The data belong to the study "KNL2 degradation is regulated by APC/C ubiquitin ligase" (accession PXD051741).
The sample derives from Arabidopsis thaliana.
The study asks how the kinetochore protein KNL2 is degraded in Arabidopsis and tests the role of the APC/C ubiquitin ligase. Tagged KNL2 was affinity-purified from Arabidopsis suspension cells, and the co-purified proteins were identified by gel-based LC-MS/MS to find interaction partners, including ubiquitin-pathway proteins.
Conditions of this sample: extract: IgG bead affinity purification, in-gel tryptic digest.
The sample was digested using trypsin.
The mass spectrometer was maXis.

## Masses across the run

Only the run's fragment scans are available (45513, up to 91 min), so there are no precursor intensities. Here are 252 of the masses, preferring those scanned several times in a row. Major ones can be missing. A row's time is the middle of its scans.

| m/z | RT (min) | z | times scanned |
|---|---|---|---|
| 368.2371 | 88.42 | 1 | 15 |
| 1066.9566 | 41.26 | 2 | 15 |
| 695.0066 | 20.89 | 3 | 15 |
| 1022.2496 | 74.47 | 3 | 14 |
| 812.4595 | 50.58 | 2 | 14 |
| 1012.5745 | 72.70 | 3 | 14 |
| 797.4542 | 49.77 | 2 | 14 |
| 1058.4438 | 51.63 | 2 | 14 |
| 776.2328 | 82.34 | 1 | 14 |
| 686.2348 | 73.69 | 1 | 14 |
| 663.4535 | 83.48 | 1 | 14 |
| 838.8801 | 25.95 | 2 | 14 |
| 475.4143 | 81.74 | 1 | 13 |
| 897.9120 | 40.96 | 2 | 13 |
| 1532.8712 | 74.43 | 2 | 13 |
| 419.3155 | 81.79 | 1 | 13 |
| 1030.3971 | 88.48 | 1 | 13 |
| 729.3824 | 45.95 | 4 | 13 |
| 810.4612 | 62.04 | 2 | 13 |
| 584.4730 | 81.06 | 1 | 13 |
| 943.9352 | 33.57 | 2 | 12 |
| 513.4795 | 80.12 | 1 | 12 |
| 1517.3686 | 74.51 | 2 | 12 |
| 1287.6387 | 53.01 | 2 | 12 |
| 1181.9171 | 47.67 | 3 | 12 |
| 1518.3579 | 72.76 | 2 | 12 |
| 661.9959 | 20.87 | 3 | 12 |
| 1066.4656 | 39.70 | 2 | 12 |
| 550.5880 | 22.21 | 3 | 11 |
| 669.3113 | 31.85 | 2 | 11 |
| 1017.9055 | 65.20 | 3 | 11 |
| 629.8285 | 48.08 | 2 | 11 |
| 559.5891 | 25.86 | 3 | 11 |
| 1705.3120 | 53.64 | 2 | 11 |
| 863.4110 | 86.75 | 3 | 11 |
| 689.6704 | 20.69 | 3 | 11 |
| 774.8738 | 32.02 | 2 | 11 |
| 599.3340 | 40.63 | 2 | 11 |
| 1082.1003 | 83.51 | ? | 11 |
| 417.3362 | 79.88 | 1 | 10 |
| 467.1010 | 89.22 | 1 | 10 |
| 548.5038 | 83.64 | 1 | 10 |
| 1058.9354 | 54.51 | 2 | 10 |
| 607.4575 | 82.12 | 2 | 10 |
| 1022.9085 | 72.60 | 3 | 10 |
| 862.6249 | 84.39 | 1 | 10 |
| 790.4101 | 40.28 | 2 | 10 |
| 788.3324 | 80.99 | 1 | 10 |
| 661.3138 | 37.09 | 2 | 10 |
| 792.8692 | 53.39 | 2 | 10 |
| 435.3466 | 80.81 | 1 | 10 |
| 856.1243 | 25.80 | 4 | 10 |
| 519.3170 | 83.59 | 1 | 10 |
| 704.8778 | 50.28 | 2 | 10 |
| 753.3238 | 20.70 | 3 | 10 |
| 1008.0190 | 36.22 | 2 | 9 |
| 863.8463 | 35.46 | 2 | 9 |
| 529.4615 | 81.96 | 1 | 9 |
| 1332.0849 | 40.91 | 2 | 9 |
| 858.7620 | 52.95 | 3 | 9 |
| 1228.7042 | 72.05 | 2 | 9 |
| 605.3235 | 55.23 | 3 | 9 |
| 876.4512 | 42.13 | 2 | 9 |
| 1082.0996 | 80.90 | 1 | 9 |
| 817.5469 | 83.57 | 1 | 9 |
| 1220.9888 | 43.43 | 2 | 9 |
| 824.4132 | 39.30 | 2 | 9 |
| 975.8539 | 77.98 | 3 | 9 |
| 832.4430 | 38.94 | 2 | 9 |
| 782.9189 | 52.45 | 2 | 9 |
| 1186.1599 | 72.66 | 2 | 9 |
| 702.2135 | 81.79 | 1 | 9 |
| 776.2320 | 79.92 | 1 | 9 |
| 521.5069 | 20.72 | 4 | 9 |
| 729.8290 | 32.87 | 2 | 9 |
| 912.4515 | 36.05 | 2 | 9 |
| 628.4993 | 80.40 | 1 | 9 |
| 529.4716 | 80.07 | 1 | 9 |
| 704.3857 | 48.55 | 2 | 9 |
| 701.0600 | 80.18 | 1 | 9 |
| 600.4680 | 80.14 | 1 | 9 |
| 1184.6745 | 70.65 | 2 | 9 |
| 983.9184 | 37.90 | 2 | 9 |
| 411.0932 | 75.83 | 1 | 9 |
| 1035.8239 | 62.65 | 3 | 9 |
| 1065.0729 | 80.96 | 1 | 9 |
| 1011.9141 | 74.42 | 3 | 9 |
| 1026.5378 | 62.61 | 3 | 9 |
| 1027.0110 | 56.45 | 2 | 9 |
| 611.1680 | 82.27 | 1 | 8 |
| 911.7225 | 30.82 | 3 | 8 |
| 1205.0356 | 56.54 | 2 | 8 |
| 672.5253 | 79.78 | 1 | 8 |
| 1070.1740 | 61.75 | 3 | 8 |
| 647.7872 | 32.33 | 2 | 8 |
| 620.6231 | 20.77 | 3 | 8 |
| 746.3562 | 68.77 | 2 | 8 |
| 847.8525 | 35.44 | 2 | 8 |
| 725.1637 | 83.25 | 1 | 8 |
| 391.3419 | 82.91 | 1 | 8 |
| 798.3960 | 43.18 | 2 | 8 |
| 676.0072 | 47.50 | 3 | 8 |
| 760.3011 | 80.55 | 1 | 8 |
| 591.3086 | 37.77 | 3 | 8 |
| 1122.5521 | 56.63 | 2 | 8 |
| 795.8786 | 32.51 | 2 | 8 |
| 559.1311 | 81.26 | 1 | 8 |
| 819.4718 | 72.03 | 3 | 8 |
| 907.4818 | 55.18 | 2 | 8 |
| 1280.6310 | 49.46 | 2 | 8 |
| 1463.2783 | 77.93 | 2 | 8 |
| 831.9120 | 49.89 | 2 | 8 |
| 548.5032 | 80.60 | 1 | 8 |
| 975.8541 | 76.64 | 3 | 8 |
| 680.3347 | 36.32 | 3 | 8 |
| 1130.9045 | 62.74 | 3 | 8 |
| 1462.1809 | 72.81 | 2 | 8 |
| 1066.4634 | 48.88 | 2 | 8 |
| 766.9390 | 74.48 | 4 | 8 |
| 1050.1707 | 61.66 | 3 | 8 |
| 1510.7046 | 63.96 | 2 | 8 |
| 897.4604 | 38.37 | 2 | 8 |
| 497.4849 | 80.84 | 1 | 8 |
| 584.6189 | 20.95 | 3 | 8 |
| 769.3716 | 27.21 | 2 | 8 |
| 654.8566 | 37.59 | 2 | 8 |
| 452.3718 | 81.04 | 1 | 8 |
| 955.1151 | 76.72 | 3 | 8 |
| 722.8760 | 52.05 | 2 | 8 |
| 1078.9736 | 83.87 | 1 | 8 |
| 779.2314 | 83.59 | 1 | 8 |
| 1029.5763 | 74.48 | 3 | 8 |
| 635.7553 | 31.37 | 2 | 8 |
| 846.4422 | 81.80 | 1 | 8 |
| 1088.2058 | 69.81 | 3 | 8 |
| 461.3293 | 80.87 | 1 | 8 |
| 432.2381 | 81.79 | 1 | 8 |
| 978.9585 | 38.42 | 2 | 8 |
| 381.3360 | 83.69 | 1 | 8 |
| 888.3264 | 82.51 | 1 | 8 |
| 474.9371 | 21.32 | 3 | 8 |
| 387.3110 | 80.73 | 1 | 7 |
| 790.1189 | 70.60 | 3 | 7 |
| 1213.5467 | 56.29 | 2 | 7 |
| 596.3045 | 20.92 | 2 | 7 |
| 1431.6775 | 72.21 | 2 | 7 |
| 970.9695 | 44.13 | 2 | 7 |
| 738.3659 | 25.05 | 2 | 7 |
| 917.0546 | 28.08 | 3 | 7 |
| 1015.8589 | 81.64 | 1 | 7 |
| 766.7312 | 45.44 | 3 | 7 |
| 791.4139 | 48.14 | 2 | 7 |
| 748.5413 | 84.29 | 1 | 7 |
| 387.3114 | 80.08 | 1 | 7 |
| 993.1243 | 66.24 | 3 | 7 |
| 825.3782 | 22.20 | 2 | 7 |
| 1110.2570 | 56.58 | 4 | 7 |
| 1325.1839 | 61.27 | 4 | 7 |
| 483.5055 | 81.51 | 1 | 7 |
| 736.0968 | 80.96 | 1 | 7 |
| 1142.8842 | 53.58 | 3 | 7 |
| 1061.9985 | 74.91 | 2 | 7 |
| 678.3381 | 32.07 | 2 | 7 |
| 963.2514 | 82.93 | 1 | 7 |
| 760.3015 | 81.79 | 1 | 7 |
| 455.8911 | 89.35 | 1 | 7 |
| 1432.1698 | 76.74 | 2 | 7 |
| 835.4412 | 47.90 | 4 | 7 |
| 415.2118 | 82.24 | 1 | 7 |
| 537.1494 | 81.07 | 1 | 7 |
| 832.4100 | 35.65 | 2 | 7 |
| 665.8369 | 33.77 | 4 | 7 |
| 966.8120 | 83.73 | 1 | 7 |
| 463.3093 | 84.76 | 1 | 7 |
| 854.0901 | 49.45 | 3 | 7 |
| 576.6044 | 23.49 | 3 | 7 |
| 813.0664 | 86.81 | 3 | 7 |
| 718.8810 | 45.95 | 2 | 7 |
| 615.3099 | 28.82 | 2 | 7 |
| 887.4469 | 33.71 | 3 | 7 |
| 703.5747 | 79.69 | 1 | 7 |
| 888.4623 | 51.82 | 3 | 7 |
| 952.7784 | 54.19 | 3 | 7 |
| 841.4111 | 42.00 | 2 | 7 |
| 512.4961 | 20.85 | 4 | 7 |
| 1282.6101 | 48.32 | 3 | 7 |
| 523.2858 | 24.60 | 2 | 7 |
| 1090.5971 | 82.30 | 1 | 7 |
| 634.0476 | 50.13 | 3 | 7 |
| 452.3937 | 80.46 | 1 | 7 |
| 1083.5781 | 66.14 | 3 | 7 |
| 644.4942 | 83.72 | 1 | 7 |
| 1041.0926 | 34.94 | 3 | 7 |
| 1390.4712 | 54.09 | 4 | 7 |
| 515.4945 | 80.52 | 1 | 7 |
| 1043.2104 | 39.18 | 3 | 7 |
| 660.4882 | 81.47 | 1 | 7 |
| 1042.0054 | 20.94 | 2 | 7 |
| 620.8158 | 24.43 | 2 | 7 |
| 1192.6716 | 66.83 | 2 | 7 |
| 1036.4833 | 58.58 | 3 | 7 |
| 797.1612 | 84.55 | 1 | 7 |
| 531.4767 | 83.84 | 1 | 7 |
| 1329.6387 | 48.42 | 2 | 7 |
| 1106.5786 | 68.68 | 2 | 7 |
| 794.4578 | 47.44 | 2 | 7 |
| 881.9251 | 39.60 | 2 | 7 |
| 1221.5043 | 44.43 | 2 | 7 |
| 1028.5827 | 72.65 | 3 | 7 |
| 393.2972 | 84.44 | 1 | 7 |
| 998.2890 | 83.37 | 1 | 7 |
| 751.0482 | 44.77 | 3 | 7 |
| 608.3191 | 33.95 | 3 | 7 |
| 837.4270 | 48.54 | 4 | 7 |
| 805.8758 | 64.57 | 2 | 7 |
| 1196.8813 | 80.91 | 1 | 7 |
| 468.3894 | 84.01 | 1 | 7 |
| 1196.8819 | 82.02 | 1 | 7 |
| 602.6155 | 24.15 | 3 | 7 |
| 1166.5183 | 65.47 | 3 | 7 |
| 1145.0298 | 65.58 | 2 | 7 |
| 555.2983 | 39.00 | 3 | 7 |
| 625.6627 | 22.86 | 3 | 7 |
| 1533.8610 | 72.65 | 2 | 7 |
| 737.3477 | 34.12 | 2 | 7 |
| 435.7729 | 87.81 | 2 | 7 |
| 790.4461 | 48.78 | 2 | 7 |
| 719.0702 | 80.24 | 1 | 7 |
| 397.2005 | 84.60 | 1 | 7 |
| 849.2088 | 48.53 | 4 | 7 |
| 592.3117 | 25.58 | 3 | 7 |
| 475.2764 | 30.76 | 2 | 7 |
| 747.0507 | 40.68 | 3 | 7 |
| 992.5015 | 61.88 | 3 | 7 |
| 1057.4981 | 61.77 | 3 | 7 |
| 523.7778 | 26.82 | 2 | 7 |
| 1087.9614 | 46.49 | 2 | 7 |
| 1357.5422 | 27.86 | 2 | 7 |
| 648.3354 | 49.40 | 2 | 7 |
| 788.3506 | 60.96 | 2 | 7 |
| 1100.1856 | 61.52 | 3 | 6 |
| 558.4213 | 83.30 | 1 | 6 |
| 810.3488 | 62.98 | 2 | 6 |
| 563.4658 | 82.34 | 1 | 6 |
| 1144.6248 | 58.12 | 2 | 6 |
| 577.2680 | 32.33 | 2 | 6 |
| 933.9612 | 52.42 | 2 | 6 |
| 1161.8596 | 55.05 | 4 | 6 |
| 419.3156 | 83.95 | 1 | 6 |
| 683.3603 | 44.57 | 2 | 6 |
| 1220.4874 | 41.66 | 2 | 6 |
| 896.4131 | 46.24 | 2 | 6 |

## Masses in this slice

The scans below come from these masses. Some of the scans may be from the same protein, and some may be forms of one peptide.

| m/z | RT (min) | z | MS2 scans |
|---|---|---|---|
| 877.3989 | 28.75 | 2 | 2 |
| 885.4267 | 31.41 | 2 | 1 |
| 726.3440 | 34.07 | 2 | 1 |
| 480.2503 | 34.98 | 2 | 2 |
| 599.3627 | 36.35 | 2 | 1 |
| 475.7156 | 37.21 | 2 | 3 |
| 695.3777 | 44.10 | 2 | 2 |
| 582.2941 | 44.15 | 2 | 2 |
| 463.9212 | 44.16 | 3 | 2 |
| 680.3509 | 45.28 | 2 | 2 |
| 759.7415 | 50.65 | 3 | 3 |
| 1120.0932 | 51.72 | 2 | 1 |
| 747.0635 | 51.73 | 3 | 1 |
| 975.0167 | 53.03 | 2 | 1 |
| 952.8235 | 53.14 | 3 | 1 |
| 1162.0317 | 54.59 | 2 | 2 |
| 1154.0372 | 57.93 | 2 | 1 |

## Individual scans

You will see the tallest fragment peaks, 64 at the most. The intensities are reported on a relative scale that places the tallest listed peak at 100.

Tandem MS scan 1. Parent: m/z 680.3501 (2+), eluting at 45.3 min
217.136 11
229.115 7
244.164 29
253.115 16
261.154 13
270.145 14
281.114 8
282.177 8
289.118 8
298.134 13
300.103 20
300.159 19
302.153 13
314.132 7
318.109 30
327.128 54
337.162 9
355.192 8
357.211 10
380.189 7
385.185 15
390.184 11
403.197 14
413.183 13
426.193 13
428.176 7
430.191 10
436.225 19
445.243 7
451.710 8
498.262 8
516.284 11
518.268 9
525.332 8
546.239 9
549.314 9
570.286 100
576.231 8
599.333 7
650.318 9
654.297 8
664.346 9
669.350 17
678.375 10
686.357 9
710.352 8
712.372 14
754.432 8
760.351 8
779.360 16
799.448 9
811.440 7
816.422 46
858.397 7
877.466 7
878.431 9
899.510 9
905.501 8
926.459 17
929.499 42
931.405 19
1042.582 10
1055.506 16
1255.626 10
What each peak is:
ion	m/z
y2	244.164
y5	570.286
y6	669.350
y7	816.422
y8	929.499
y9	1042.582
b3	318.109
b3-H2O	300.103
b4-H2O	413.183
int(GML)	302.153
int(PND)	327.128
int(VPND)	426.193
Likeliest peptide: EGMLLFVPNDPK
Reliability: very strong, 99%
Could also be: none in contention

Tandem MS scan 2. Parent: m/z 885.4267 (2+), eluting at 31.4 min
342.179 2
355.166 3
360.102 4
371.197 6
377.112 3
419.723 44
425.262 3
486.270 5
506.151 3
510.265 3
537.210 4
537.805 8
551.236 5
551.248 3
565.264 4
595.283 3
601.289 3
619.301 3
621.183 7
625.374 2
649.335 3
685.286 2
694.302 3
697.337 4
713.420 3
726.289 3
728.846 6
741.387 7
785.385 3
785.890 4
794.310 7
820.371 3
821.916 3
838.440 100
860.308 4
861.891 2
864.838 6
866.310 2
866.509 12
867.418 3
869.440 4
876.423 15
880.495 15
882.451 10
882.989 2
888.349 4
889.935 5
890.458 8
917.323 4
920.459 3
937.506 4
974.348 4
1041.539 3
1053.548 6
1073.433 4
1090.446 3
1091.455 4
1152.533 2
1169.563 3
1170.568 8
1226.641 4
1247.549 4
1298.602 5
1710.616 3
What each peak is:
ion	m/z
y3	425.262
y5	625.374
y8	880.495
y10	1169.563
y11	1298.602
y13++	728.846
y14++	785.385
b4	371.197
b6	601.289
y10-NH3	1152.533
precursor-H2O++	876.423
y14++ iso1	785.890
Likeliest peptide: EAIGTEEC[Carbamidomethyl]PASSIHLR
Reliability: strong, 90%
Could also be: none in contention

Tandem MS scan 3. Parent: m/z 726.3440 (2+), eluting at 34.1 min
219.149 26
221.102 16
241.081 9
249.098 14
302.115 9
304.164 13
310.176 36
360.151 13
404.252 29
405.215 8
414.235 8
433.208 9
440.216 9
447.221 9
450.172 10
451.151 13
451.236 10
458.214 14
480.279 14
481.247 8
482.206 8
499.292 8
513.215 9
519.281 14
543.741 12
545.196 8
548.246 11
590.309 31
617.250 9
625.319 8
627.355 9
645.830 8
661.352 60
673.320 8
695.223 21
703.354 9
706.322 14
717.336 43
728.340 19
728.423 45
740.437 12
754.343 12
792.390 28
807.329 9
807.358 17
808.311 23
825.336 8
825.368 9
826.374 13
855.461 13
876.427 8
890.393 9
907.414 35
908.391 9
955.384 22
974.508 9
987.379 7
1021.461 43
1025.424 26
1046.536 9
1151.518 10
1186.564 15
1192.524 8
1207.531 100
What each peak is:
ion	m/z
y2	310.176
y4	480.279
y5	627.355
y6	740.437
y7	855.461
y10	1186.564
b7	825.336
b2-NH3	249.098
b4-H2O	450.172
b6-NH3	695.223
b7-H2O	807.329
b7-NH3	808.311
b8-NH3	955.384
b9-H2O	1025.424
b9-H2O++	513.215
precursor-H2O++	717.336
int(DIFA)	447.221
int(FAVY)	481.247
Likeliest peptide: QHSDEDIFAVYK
Reliability: strong, 90%
Could also be: QHSDEDIFSVFK [very weak, 5%]
More than one sequence is compatible with the scan.

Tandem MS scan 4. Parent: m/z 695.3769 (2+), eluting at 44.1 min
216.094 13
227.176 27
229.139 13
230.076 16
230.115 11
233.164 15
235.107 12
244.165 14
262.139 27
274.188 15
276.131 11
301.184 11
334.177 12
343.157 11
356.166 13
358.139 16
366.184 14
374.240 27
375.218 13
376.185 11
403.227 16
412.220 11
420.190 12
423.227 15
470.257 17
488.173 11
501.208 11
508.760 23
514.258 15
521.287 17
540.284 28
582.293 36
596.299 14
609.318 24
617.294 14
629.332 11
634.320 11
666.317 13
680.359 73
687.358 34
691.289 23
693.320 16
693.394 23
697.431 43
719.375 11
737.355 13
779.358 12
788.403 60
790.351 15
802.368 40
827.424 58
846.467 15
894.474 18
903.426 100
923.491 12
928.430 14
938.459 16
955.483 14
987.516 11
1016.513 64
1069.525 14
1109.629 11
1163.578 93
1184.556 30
What each peak is:
ion	m/z
y2	274.188
y3	403.227
y4	540.284
y5	687.358
y6	788.403
y7	903.426
y8	1016.513
y8++	508.760
y9	1163.578
y9++	582.293
b2	227.176
b3	374.240
b8	987.516
int(FLD)	376.185
int(DTFH)	501.208
Likeliest peptide: LLFLDTFHEVR
Reliability: very strong, 99%
Could also be: none in contention

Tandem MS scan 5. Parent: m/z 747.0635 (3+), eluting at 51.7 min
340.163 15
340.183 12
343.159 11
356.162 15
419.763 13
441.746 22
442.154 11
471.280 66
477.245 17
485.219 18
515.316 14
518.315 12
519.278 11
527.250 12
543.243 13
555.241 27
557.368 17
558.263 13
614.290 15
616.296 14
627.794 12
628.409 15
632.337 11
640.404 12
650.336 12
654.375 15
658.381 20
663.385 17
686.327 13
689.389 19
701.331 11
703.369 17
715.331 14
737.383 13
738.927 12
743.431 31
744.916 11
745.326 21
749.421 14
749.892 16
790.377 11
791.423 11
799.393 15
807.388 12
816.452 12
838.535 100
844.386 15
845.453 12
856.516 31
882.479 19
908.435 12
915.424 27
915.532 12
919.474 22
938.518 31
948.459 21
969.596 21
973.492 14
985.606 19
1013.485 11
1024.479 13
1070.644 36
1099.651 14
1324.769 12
What each peak is:
ion	m/z
y5	557.368
y6	628.409
y8	838.535
y9	985.606
y10	1099.651
y12	1324.769
b8	844.386
b9	915.424
y12-NH3++	654.375
y13-H2O++	689.389
int(PQN)	340.163
Likeliest peptide: VAGMEDLQAPQNFPLAPLSIK
Reliability: strong, 90%
Could also be: none in contention

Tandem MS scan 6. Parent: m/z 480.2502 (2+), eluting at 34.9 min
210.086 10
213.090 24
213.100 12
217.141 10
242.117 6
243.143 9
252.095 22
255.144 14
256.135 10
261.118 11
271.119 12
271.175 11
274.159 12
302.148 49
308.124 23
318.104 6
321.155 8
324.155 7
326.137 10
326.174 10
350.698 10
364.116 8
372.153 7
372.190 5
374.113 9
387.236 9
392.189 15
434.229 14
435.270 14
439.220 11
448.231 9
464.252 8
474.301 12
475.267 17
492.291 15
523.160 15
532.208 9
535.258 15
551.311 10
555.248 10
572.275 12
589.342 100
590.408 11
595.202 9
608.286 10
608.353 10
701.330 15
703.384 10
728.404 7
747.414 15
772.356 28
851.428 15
What each peak is:
ion	m/z
y3	435.270
y4	492.291
y5	589.342
y7	747.414
b2	213.090
y2-NH3	271.175
y4-NH3	475.267
b3-H2O	252.095
int(PGF)	302.148
Likeliest peptide: DPGTPGFLR
Reliability: very strong, 99%
Could also be: none in contention

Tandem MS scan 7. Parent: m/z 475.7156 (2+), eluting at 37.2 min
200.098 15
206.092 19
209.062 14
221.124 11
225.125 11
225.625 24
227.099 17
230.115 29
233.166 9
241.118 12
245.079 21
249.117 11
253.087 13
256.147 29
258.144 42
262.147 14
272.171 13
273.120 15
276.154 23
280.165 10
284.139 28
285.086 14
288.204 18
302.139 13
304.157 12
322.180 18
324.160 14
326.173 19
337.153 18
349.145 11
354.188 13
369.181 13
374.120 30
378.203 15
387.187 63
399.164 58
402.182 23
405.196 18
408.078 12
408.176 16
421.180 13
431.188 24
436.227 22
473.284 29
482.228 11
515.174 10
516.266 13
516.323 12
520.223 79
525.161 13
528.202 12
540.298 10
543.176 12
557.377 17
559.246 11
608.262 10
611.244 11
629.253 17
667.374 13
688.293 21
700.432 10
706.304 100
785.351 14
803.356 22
What each peak is:
ion	m/z
y2	276.154
y3	405.196
y4	520.223
y5	706.304
y6	803.356
y6++	402.182
y2-H2O	258.144
y3-H2O	387.187
y5-H2O	688.293
y6-H2O	785.351
int(DEE)	374.120
int(PWD)	399.164
Likeliest peptide: FPWDEEK
Reliability: strong, 95%
Could also be: none in contention

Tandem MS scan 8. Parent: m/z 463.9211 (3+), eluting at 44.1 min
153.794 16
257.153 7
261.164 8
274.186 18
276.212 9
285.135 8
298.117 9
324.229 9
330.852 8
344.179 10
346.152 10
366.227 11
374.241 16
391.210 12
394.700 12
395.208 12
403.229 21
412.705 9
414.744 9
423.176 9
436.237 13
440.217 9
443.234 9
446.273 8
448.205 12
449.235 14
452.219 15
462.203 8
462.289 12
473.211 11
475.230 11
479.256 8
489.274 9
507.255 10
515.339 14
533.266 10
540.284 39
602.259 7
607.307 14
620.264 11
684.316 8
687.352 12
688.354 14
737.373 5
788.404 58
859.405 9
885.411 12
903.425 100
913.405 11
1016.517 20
The same neutral mass as scan 4, in a different charge state and at about the same time. Shared peaks include scan 4's b3, y2, y3, y4, y5, y6, y7 and y8.
What each peak is:
ion	m/z
y2	274.186
y3	403.229
y4	540.284
y5	687.352
y5++	344.179
y6	788.404
y6++	394.700
y7	903.425
y7++	452.219
y8	1016.517
b3	374.241
y7-H2O	885.411
Likeliest peptide: LLFLDTFHEVR
Reliability: very strong, 99%
Could also be: none in contention

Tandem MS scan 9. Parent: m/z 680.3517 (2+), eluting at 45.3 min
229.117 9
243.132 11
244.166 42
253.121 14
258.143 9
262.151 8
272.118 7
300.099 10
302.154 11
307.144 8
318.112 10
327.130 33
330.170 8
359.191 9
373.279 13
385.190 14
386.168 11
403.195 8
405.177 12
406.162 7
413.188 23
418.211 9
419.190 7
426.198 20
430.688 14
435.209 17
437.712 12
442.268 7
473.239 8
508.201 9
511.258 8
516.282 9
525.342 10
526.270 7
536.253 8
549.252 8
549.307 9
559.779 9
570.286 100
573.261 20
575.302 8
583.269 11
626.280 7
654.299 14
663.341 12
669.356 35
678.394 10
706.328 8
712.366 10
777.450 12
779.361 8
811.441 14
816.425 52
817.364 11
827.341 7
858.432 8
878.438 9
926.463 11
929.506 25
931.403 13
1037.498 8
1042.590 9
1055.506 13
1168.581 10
Same precursor as scan 1 and at about the same time. Shared peaks include scan 1's b3, y2, y5, y6, y7, y8 and y9.
What each peak is:
ion	m/z
y2	244.166
y3	359.191
y4	473.239
y5	570.286
y6	669.356
y7	816.425
y8	929.506
y9	1042.590
b3	318.112
b3-H2O	300.099
b4-H2O	413.188
b5-H2O	526.270
int(GML)	302.154
int(PND)	327.130
int(VPND)	426.198
Likeliest peptide: EGMLLFVPNDPK
Reliability: very strong, 99%
Could also be: none in contention

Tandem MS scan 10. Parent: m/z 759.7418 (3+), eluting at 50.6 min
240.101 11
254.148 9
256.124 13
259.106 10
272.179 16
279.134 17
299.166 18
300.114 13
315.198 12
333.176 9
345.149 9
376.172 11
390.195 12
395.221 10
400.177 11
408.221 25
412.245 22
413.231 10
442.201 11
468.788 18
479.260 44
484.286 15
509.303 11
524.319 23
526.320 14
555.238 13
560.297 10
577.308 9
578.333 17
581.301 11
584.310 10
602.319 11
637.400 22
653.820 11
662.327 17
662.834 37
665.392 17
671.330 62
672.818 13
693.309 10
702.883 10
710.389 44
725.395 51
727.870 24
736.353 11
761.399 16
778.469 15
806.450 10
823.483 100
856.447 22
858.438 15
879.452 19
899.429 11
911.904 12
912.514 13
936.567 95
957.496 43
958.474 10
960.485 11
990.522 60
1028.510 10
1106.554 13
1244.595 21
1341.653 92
What each peak is:
ion	m/z
y4	408.221
y5	479.260
y6	578.333
y7	725.395
y8	856.447
y9	957.496
y10	1028.510
y12	1244.595
y13	1341.653
y13++	671.330
y14++	727.870
b7	710.389
b8	823.483
b8++	412.245
b9	936.567
b9++	468.788
y13-H2O++	662.327
b8-NH3	806.450
b14-NH3++	702.883
a2	272.179
Likeliest peptide: WLKPGGAILPDTATMFVAGFGK
Reliability: very strong, 99%
Could also be: none in contention

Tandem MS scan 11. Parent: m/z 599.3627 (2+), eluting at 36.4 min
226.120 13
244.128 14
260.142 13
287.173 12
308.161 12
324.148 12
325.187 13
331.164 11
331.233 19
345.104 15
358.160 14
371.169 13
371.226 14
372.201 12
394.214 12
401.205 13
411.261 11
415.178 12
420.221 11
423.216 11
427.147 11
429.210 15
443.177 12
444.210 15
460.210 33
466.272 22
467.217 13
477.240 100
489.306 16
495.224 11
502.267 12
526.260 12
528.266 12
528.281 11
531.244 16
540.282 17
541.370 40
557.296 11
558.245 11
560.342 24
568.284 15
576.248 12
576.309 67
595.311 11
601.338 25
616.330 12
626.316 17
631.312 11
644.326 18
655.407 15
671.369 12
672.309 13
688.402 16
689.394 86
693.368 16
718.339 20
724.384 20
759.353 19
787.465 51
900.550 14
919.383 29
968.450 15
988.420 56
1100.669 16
What each peak is:
ion	m/z
y4	489.306
y5	560.342
y6	688.402
y7	787.465
y8	900.550
y10	1100.669
b4	411.261
y3-NH3	371.226
y6-NH3	671.369
Likeliest peptide: PSLLVQATQLK
Reliability: strong, 90%
Could also be: none in contention

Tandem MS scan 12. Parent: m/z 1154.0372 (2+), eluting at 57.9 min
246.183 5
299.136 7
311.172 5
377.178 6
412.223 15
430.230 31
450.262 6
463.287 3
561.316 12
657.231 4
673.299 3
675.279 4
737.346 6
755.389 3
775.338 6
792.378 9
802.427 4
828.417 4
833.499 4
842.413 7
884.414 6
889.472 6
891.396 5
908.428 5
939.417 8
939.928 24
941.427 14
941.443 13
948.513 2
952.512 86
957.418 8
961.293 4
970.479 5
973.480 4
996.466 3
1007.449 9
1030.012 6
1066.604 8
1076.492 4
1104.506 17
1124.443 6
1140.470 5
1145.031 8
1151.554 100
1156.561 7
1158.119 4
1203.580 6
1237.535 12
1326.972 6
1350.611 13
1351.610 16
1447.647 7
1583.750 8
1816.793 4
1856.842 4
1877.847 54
What each peak is:
ion	m/z
y7	737.346
y8	884.414
y9	941.443
y13	1447.647
y16	1877.847
y16++	939.417
b5	430.230
b10	1104.506
b11	1203.580
b16	1816.793
b4-H2O	299.136
b5-H2O	412.223
b8-H2O	842.413
precursor-H2O++	1145.031
int(PFWED)	675.279
Likeliest peptide: GATSLPFWEDVYGFDMSSIGK
Reliability: strong, 90%
Could also be: none in contention

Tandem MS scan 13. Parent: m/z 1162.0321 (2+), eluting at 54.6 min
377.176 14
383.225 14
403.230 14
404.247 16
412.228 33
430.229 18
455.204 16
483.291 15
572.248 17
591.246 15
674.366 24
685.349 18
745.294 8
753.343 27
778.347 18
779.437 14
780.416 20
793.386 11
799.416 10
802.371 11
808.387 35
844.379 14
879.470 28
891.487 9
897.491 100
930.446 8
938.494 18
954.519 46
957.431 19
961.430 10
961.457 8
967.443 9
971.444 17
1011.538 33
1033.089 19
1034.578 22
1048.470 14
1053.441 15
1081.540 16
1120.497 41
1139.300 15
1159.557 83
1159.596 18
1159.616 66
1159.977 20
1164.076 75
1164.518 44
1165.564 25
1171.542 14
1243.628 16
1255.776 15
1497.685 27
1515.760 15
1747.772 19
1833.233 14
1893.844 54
Against scan 12, the neutral mass is about 15.99 Da heavier. The peaks in common include scan 12's b5. Moved by the same mass: scan 12's y7 to 753.343, y9 to 957.431, y16 to 1893.844.
What each peak is:
ion	m/z
y4	404.247
y7	753.343
y9	957.431
y10	1120.497
y16	1893.844
b5	430.229
Likeliest peptide: GATSLPFWEDVYGFDM[Oxidation]SSIGK
Reliability: strong, 90%
Could also be: none in contention

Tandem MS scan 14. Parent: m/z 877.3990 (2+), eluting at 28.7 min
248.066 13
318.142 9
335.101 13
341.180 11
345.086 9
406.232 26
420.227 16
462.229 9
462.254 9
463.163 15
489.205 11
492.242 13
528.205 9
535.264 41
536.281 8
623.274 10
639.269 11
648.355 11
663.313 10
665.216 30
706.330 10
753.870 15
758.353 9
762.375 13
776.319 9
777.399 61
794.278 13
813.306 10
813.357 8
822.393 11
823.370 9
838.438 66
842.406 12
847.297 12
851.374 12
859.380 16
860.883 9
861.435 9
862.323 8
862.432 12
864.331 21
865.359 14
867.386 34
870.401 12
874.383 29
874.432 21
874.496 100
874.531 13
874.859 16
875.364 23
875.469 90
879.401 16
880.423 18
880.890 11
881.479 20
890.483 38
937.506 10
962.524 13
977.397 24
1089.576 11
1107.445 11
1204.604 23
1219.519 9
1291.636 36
What each peak is:
ion	m/z
y4	406.232
y5	535.264
y6	648.355
y7	777.399
y8	890.483
y10	1089.576
y11	1204.604
y12	1291.636
y14++	753.870
b2	248.066
b3	335.101
b4	463.163
b6	665.216
b9	977.397
b11	1219.519
y10-H2O++	536.281
b8-NH3	847.297
Likeliest peptide: C[Carbamidomethyl]SSQSDQAIEIETASK
Reliability: very strong, 99%
Could also be: none in contention

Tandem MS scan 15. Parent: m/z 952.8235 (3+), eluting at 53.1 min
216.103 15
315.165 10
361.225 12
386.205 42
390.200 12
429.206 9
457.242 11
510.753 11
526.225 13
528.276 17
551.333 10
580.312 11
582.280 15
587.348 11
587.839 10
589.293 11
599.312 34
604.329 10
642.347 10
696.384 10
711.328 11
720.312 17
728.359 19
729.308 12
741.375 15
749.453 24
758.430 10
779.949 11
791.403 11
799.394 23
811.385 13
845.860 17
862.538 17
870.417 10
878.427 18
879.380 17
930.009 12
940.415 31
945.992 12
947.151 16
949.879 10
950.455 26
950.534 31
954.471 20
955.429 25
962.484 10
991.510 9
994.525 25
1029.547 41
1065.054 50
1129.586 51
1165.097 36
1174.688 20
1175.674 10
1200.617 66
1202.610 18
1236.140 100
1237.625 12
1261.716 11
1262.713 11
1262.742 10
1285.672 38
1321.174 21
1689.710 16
What each peak is:
ion	m/z
y18++	1029.547
y19++	1065.054
y20++	1129.586
y21++	1165.097
y22++	1200.617
y23++	1236.140
y24++	1285.672
y25++	1321.174
b4	386.205
b5	457.242
b6	528.276
b7	599.312
b8	728.359
b9	799.394
b10	870.417
b7-NH3	582.280
b8-NH3	711.328
precursor-NH3+++	947.151
Likeliest peptide: NTAVAAAEAAEDEELAVFLKPDEILAR
Reliability: strong, 90%
Could also be: none in contention

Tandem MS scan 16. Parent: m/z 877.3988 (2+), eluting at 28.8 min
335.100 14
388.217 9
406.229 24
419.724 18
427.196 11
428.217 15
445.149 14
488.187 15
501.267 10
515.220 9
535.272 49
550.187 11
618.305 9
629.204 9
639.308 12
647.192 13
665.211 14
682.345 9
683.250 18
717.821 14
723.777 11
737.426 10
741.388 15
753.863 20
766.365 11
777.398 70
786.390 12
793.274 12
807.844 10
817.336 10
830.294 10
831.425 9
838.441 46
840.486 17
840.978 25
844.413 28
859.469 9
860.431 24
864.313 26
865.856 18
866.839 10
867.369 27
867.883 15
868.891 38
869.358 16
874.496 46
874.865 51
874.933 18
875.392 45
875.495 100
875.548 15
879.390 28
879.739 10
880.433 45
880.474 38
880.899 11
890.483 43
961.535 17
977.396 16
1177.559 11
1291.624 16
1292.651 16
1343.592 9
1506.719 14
Same precursor as scan 14 and at about the same time. Recurring here: that scan's b6, b9, y4, y5, y7, y8, y12 and y14++.
What each peak is:
ion	m/z
y4	406.229
y5	535.272
y7	777.398
y8	890.483
y12	1291.624
y14	1506.719
y14++	753.863
b3	335.100
b5	550.187
b6	665.211
b7	793.274
b8	864.313
b9	977.396
y4-H2O	388.217
b4-H2O	445.149
precursor-NH3++	868.891
Likeliest peptide: C[Carbamidomethyl]SSQSDQAIEIETASK
Reliability: very strong, 99%
Could also be: none in contention

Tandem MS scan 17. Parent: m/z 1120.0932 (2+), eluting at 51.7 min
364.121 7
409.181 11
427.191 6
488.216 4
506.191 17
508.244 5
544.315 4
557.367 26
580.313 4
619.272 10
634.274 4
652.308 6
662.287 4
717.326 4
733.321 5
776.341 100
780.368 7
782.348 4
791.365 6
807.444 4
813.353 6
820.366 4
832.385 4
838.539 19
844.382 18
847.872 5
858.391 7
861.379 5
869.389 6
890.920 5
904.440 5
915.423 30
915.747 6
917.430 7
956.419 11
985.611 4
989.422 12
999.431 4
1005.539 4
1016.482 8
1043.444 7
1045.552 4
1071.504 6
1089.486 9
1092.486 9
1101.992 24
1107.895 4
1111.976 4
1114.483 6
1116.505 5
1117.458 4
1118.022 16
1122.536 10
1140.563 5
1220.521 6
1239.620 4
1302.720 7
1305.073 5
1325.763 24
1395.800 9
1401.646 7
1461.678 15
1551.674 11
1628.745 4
Same neutral mass as scan 5, at another charge and at about the same time. The peaks in common include that scan's b8, b9, y5, y8 and y9.
What each peak is:
ion	m/z
y5	557.367
y8	838.539
y9	985.611
y13	1395.800
b5	488.216
b8	844.382
b9	915.423
b13	1401.646
b11-H2O	1122.536
Likeliest peptide: VAGMEDLQAPQNFPLAPLSIK
Reliability: strong, 90%
Could also be: none in contention

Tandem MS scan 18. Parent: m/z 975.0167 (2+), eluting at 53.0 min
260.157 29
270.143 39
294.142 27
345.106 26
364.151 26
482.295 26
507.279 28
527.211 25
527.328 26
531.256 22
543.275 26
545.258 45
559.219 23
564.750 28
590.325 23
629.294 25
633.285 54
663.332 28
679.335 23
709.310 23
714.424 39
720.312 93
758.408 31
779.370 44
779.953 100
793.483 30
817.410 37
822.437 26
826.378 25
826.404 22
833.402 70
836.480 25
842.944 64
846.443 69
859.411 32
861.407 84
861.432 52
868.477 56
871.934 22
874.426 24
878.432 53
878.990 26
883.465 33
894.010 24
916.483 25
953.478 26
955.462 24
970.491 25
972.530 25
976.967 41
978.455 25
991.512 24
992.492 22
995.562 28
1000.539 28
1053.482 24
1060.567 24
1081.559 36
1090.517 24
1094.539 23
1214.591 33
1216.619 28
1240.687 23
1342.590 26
What each peak is:
ion	m/z
y9	1081.559
b6	545.258
b9	868.477
b16++	842.944
b17-H2O++	883.465
Likeliest peptide: ATGLSDPLIKPEVSFEVF
Reliability: weak, 60%
Could also be: none in contention

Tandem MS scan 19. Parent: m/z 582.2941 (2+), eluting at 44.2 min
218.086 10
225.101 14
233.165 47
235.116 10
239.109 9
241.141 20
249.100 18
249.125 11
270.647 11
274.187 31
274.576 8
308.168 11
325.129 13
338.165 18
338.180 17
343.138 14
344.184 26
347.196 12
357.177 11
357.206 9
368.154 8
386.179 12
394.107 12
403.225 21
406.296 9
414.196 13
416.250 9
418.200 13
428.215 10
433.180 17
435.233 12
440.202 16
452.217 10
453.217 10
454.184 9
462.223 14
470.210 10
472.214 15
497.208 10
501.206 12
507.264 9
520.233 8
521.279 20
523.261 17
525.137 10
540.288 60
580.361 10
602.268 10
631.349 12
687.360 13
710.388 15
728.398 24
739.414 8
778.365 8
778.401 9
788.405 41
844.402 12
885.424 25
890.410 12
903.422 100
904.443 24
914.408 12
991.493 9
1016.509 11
Against scan 4, the neutral mass is about 226.17 Da lighter. The peaks in common include scan 4's y2, y3, y4, y5, y6, y7 and y8.
What each peak is:
ion	m/z
y2	274.187
y3	403.225
y4	540.288
y4++	270.647
y5	687.360
y5++	344.184
y6	788.405
y7	903.422
y7++	452.217
y8	1016.509
b7	890.410
y4-NH3	523.261
y7-H2O	885.424
a2	233.165
int(TF)	249.125
int(TFH)	386.179
int(DTFH)	501.206
Likeliest peptide: FLDTFHEVR
Reliability: very strong, 99%
Could also be: none in contention

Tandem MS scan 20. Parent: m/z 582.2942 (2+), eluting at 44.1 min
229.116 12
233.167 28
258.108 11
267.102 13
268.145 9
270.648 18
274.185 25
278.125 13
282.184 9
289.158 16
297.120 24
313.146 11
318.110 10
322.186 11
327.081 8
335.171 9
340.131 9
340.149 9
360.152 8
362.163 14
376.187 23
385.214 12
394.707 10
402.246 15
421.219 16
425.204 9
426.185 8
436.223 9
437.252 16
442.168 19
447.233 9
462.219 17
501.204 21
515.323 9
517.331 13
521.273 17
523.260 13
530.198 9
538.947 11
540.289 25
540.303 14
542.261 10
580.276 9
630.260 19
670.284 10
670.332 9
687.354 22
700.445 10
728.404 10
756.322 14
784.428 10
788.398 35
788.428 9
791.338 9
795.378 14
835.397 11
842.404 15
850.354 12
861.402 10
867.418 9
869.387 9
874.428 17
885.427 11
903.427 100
Same precursor as scan 19 and at about the same time. The peaks in common include scan 19's y2, y4, y4++, y5, y6 and y7.
What each peak is:
ion	m/z
y2	274.185
y4	540.289
y4++	270.648
y5	687.354
y6	788.398
y6++	394.707
y7	903.427
b3	376.187
y3-H2O	385.214
y4-NH3	523.260
y5-NH3	670.332
y5-H2O++	335.171
y7-H2O	885.427
a2	233.167
Likeliest peptide: FLDTFHEVR
Reliability: very strong, 98%
Could also be: none in contention

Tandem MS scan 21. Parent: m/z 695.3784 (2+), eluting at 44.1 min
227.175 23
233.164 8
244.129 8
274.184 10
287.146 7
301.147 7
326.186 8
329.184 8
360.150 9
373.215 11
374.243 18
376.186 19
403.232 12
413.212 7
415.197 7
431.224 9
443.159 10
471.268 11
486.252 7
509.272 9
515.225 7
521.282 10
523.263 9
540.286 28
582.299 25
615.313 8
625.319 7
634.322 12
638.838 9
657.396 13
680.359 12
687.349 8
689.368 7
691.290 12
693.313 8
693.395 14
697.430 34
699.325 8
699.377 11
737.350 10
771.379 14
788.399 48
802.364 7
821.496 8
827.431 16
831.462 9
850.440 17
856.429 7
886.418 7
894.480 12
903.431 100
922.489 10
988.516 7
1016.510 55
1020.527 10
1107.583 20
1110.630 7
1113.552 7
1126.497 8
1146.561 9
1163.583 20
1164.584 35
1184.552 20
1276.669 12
Same neutral mass as scan 8, in a different charge state and at about the same time. Shared peaks include that scan's b3, y2, y3, y4, y5, y6, y7 and y8.
What each peak is:
ion	m/z
y2	274.184
y3	403.232
y4	540.286
y5	687.349
y6	788.399
y7	903.431
y8	1016.510
y9	1163.583
y9++	582.299
y10	1276.669
y10++	638.838
b2	227.175
b3	374.243
y4-NH3	523.263
y6-NH3	771.379
y7-NH3	886.418
y9-NH3	1146.561
int(FLD)	376.186
int(TFHE)	515.225
Likeliest peptide: LLFLDTFHEVR
Reliability: very strong, 99%
Could also be: none in contention

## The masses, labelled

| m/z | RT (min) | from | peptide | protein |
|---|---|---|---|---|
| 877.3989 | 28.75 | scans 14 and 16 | C[Carbamidomethyl]SSQSDQAIEIETASK | a variant or close relative of GIP1L |
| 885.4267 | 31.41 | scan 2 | EAIGTEEC[Carbamidomethyl]PASSIHLR | PRMT3 |
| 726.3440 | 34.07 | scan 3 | QHSDEDIFAVYK | GIP1L |
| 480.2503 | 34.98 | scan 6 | DPGTPGFLR | TFB1-1 |
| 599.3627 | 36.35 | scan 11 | PSLLVQATQLK | RH35 |
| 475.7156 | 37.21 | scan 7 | FPWDEEK | PRMT3 |
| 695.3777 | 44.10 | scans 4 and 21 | LLFLDTFHEVR | GIP1L |
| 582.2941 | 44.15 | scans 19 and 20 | FLDTFHEVR | GIP1L |
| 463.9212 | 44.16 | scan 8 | LLFLDTFHEVR | GIP1L |
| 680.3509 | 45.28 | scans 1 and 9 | EGMLLFVPNDPK | TFB1-1 |
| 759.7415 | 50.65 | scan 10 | WLKPGGAILPDTATMFVAGFGK | PRMT3 |
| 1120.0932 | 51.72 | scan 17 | VAGMEDLQAPQNFPLAPLSIK | TFB1-1 |
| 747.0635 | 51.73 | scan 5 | VAGMEDLQAPQNFPLAPLSIK | TFB1-1 |
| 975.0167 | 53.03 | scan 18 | ATGLSDPLIKPEVSFEVF (uncertain) | TFB1-1, if the peptide is right |
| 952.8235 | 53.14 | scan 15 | NTAVAAAEAAEDEELAVFLKPDEILAR | TFB1-1 |
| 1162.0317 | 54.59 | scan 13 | GATSLPFWEDVYGFDM[Oxidation]SSIGK | PRMT3 |
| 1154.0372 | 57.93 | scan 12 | GATSLPFWEDVYGFDMSSIGK | PRMT3 |

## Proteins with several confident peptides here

- Scans 1, 5, 6, 9, 15 and 17: 4 peptides of General transcription and DNA repair factor IIH subunit TFB1-1 (TFB1-1, Q3ECP0). These scans cover residues 18-26, 29-40, 246-272 and 382-402 of its 591 residues. Scan 18 may belong here too.
- Scans 2, 7, 10, 12 and 13: 4 peptides of Probable protein arginine N-methyltransferase 3 (PRMT3, Q0WVD6). These scans cover residues 127-133, 387-429 and 549-564 of its 601 residues.
- Scans 3, 4, 8, 14, 16, 19, 20 and 21: 4 peptides of GBF-interacting protein 1-like (GIP1L, A4FVR1) or of its close relatives.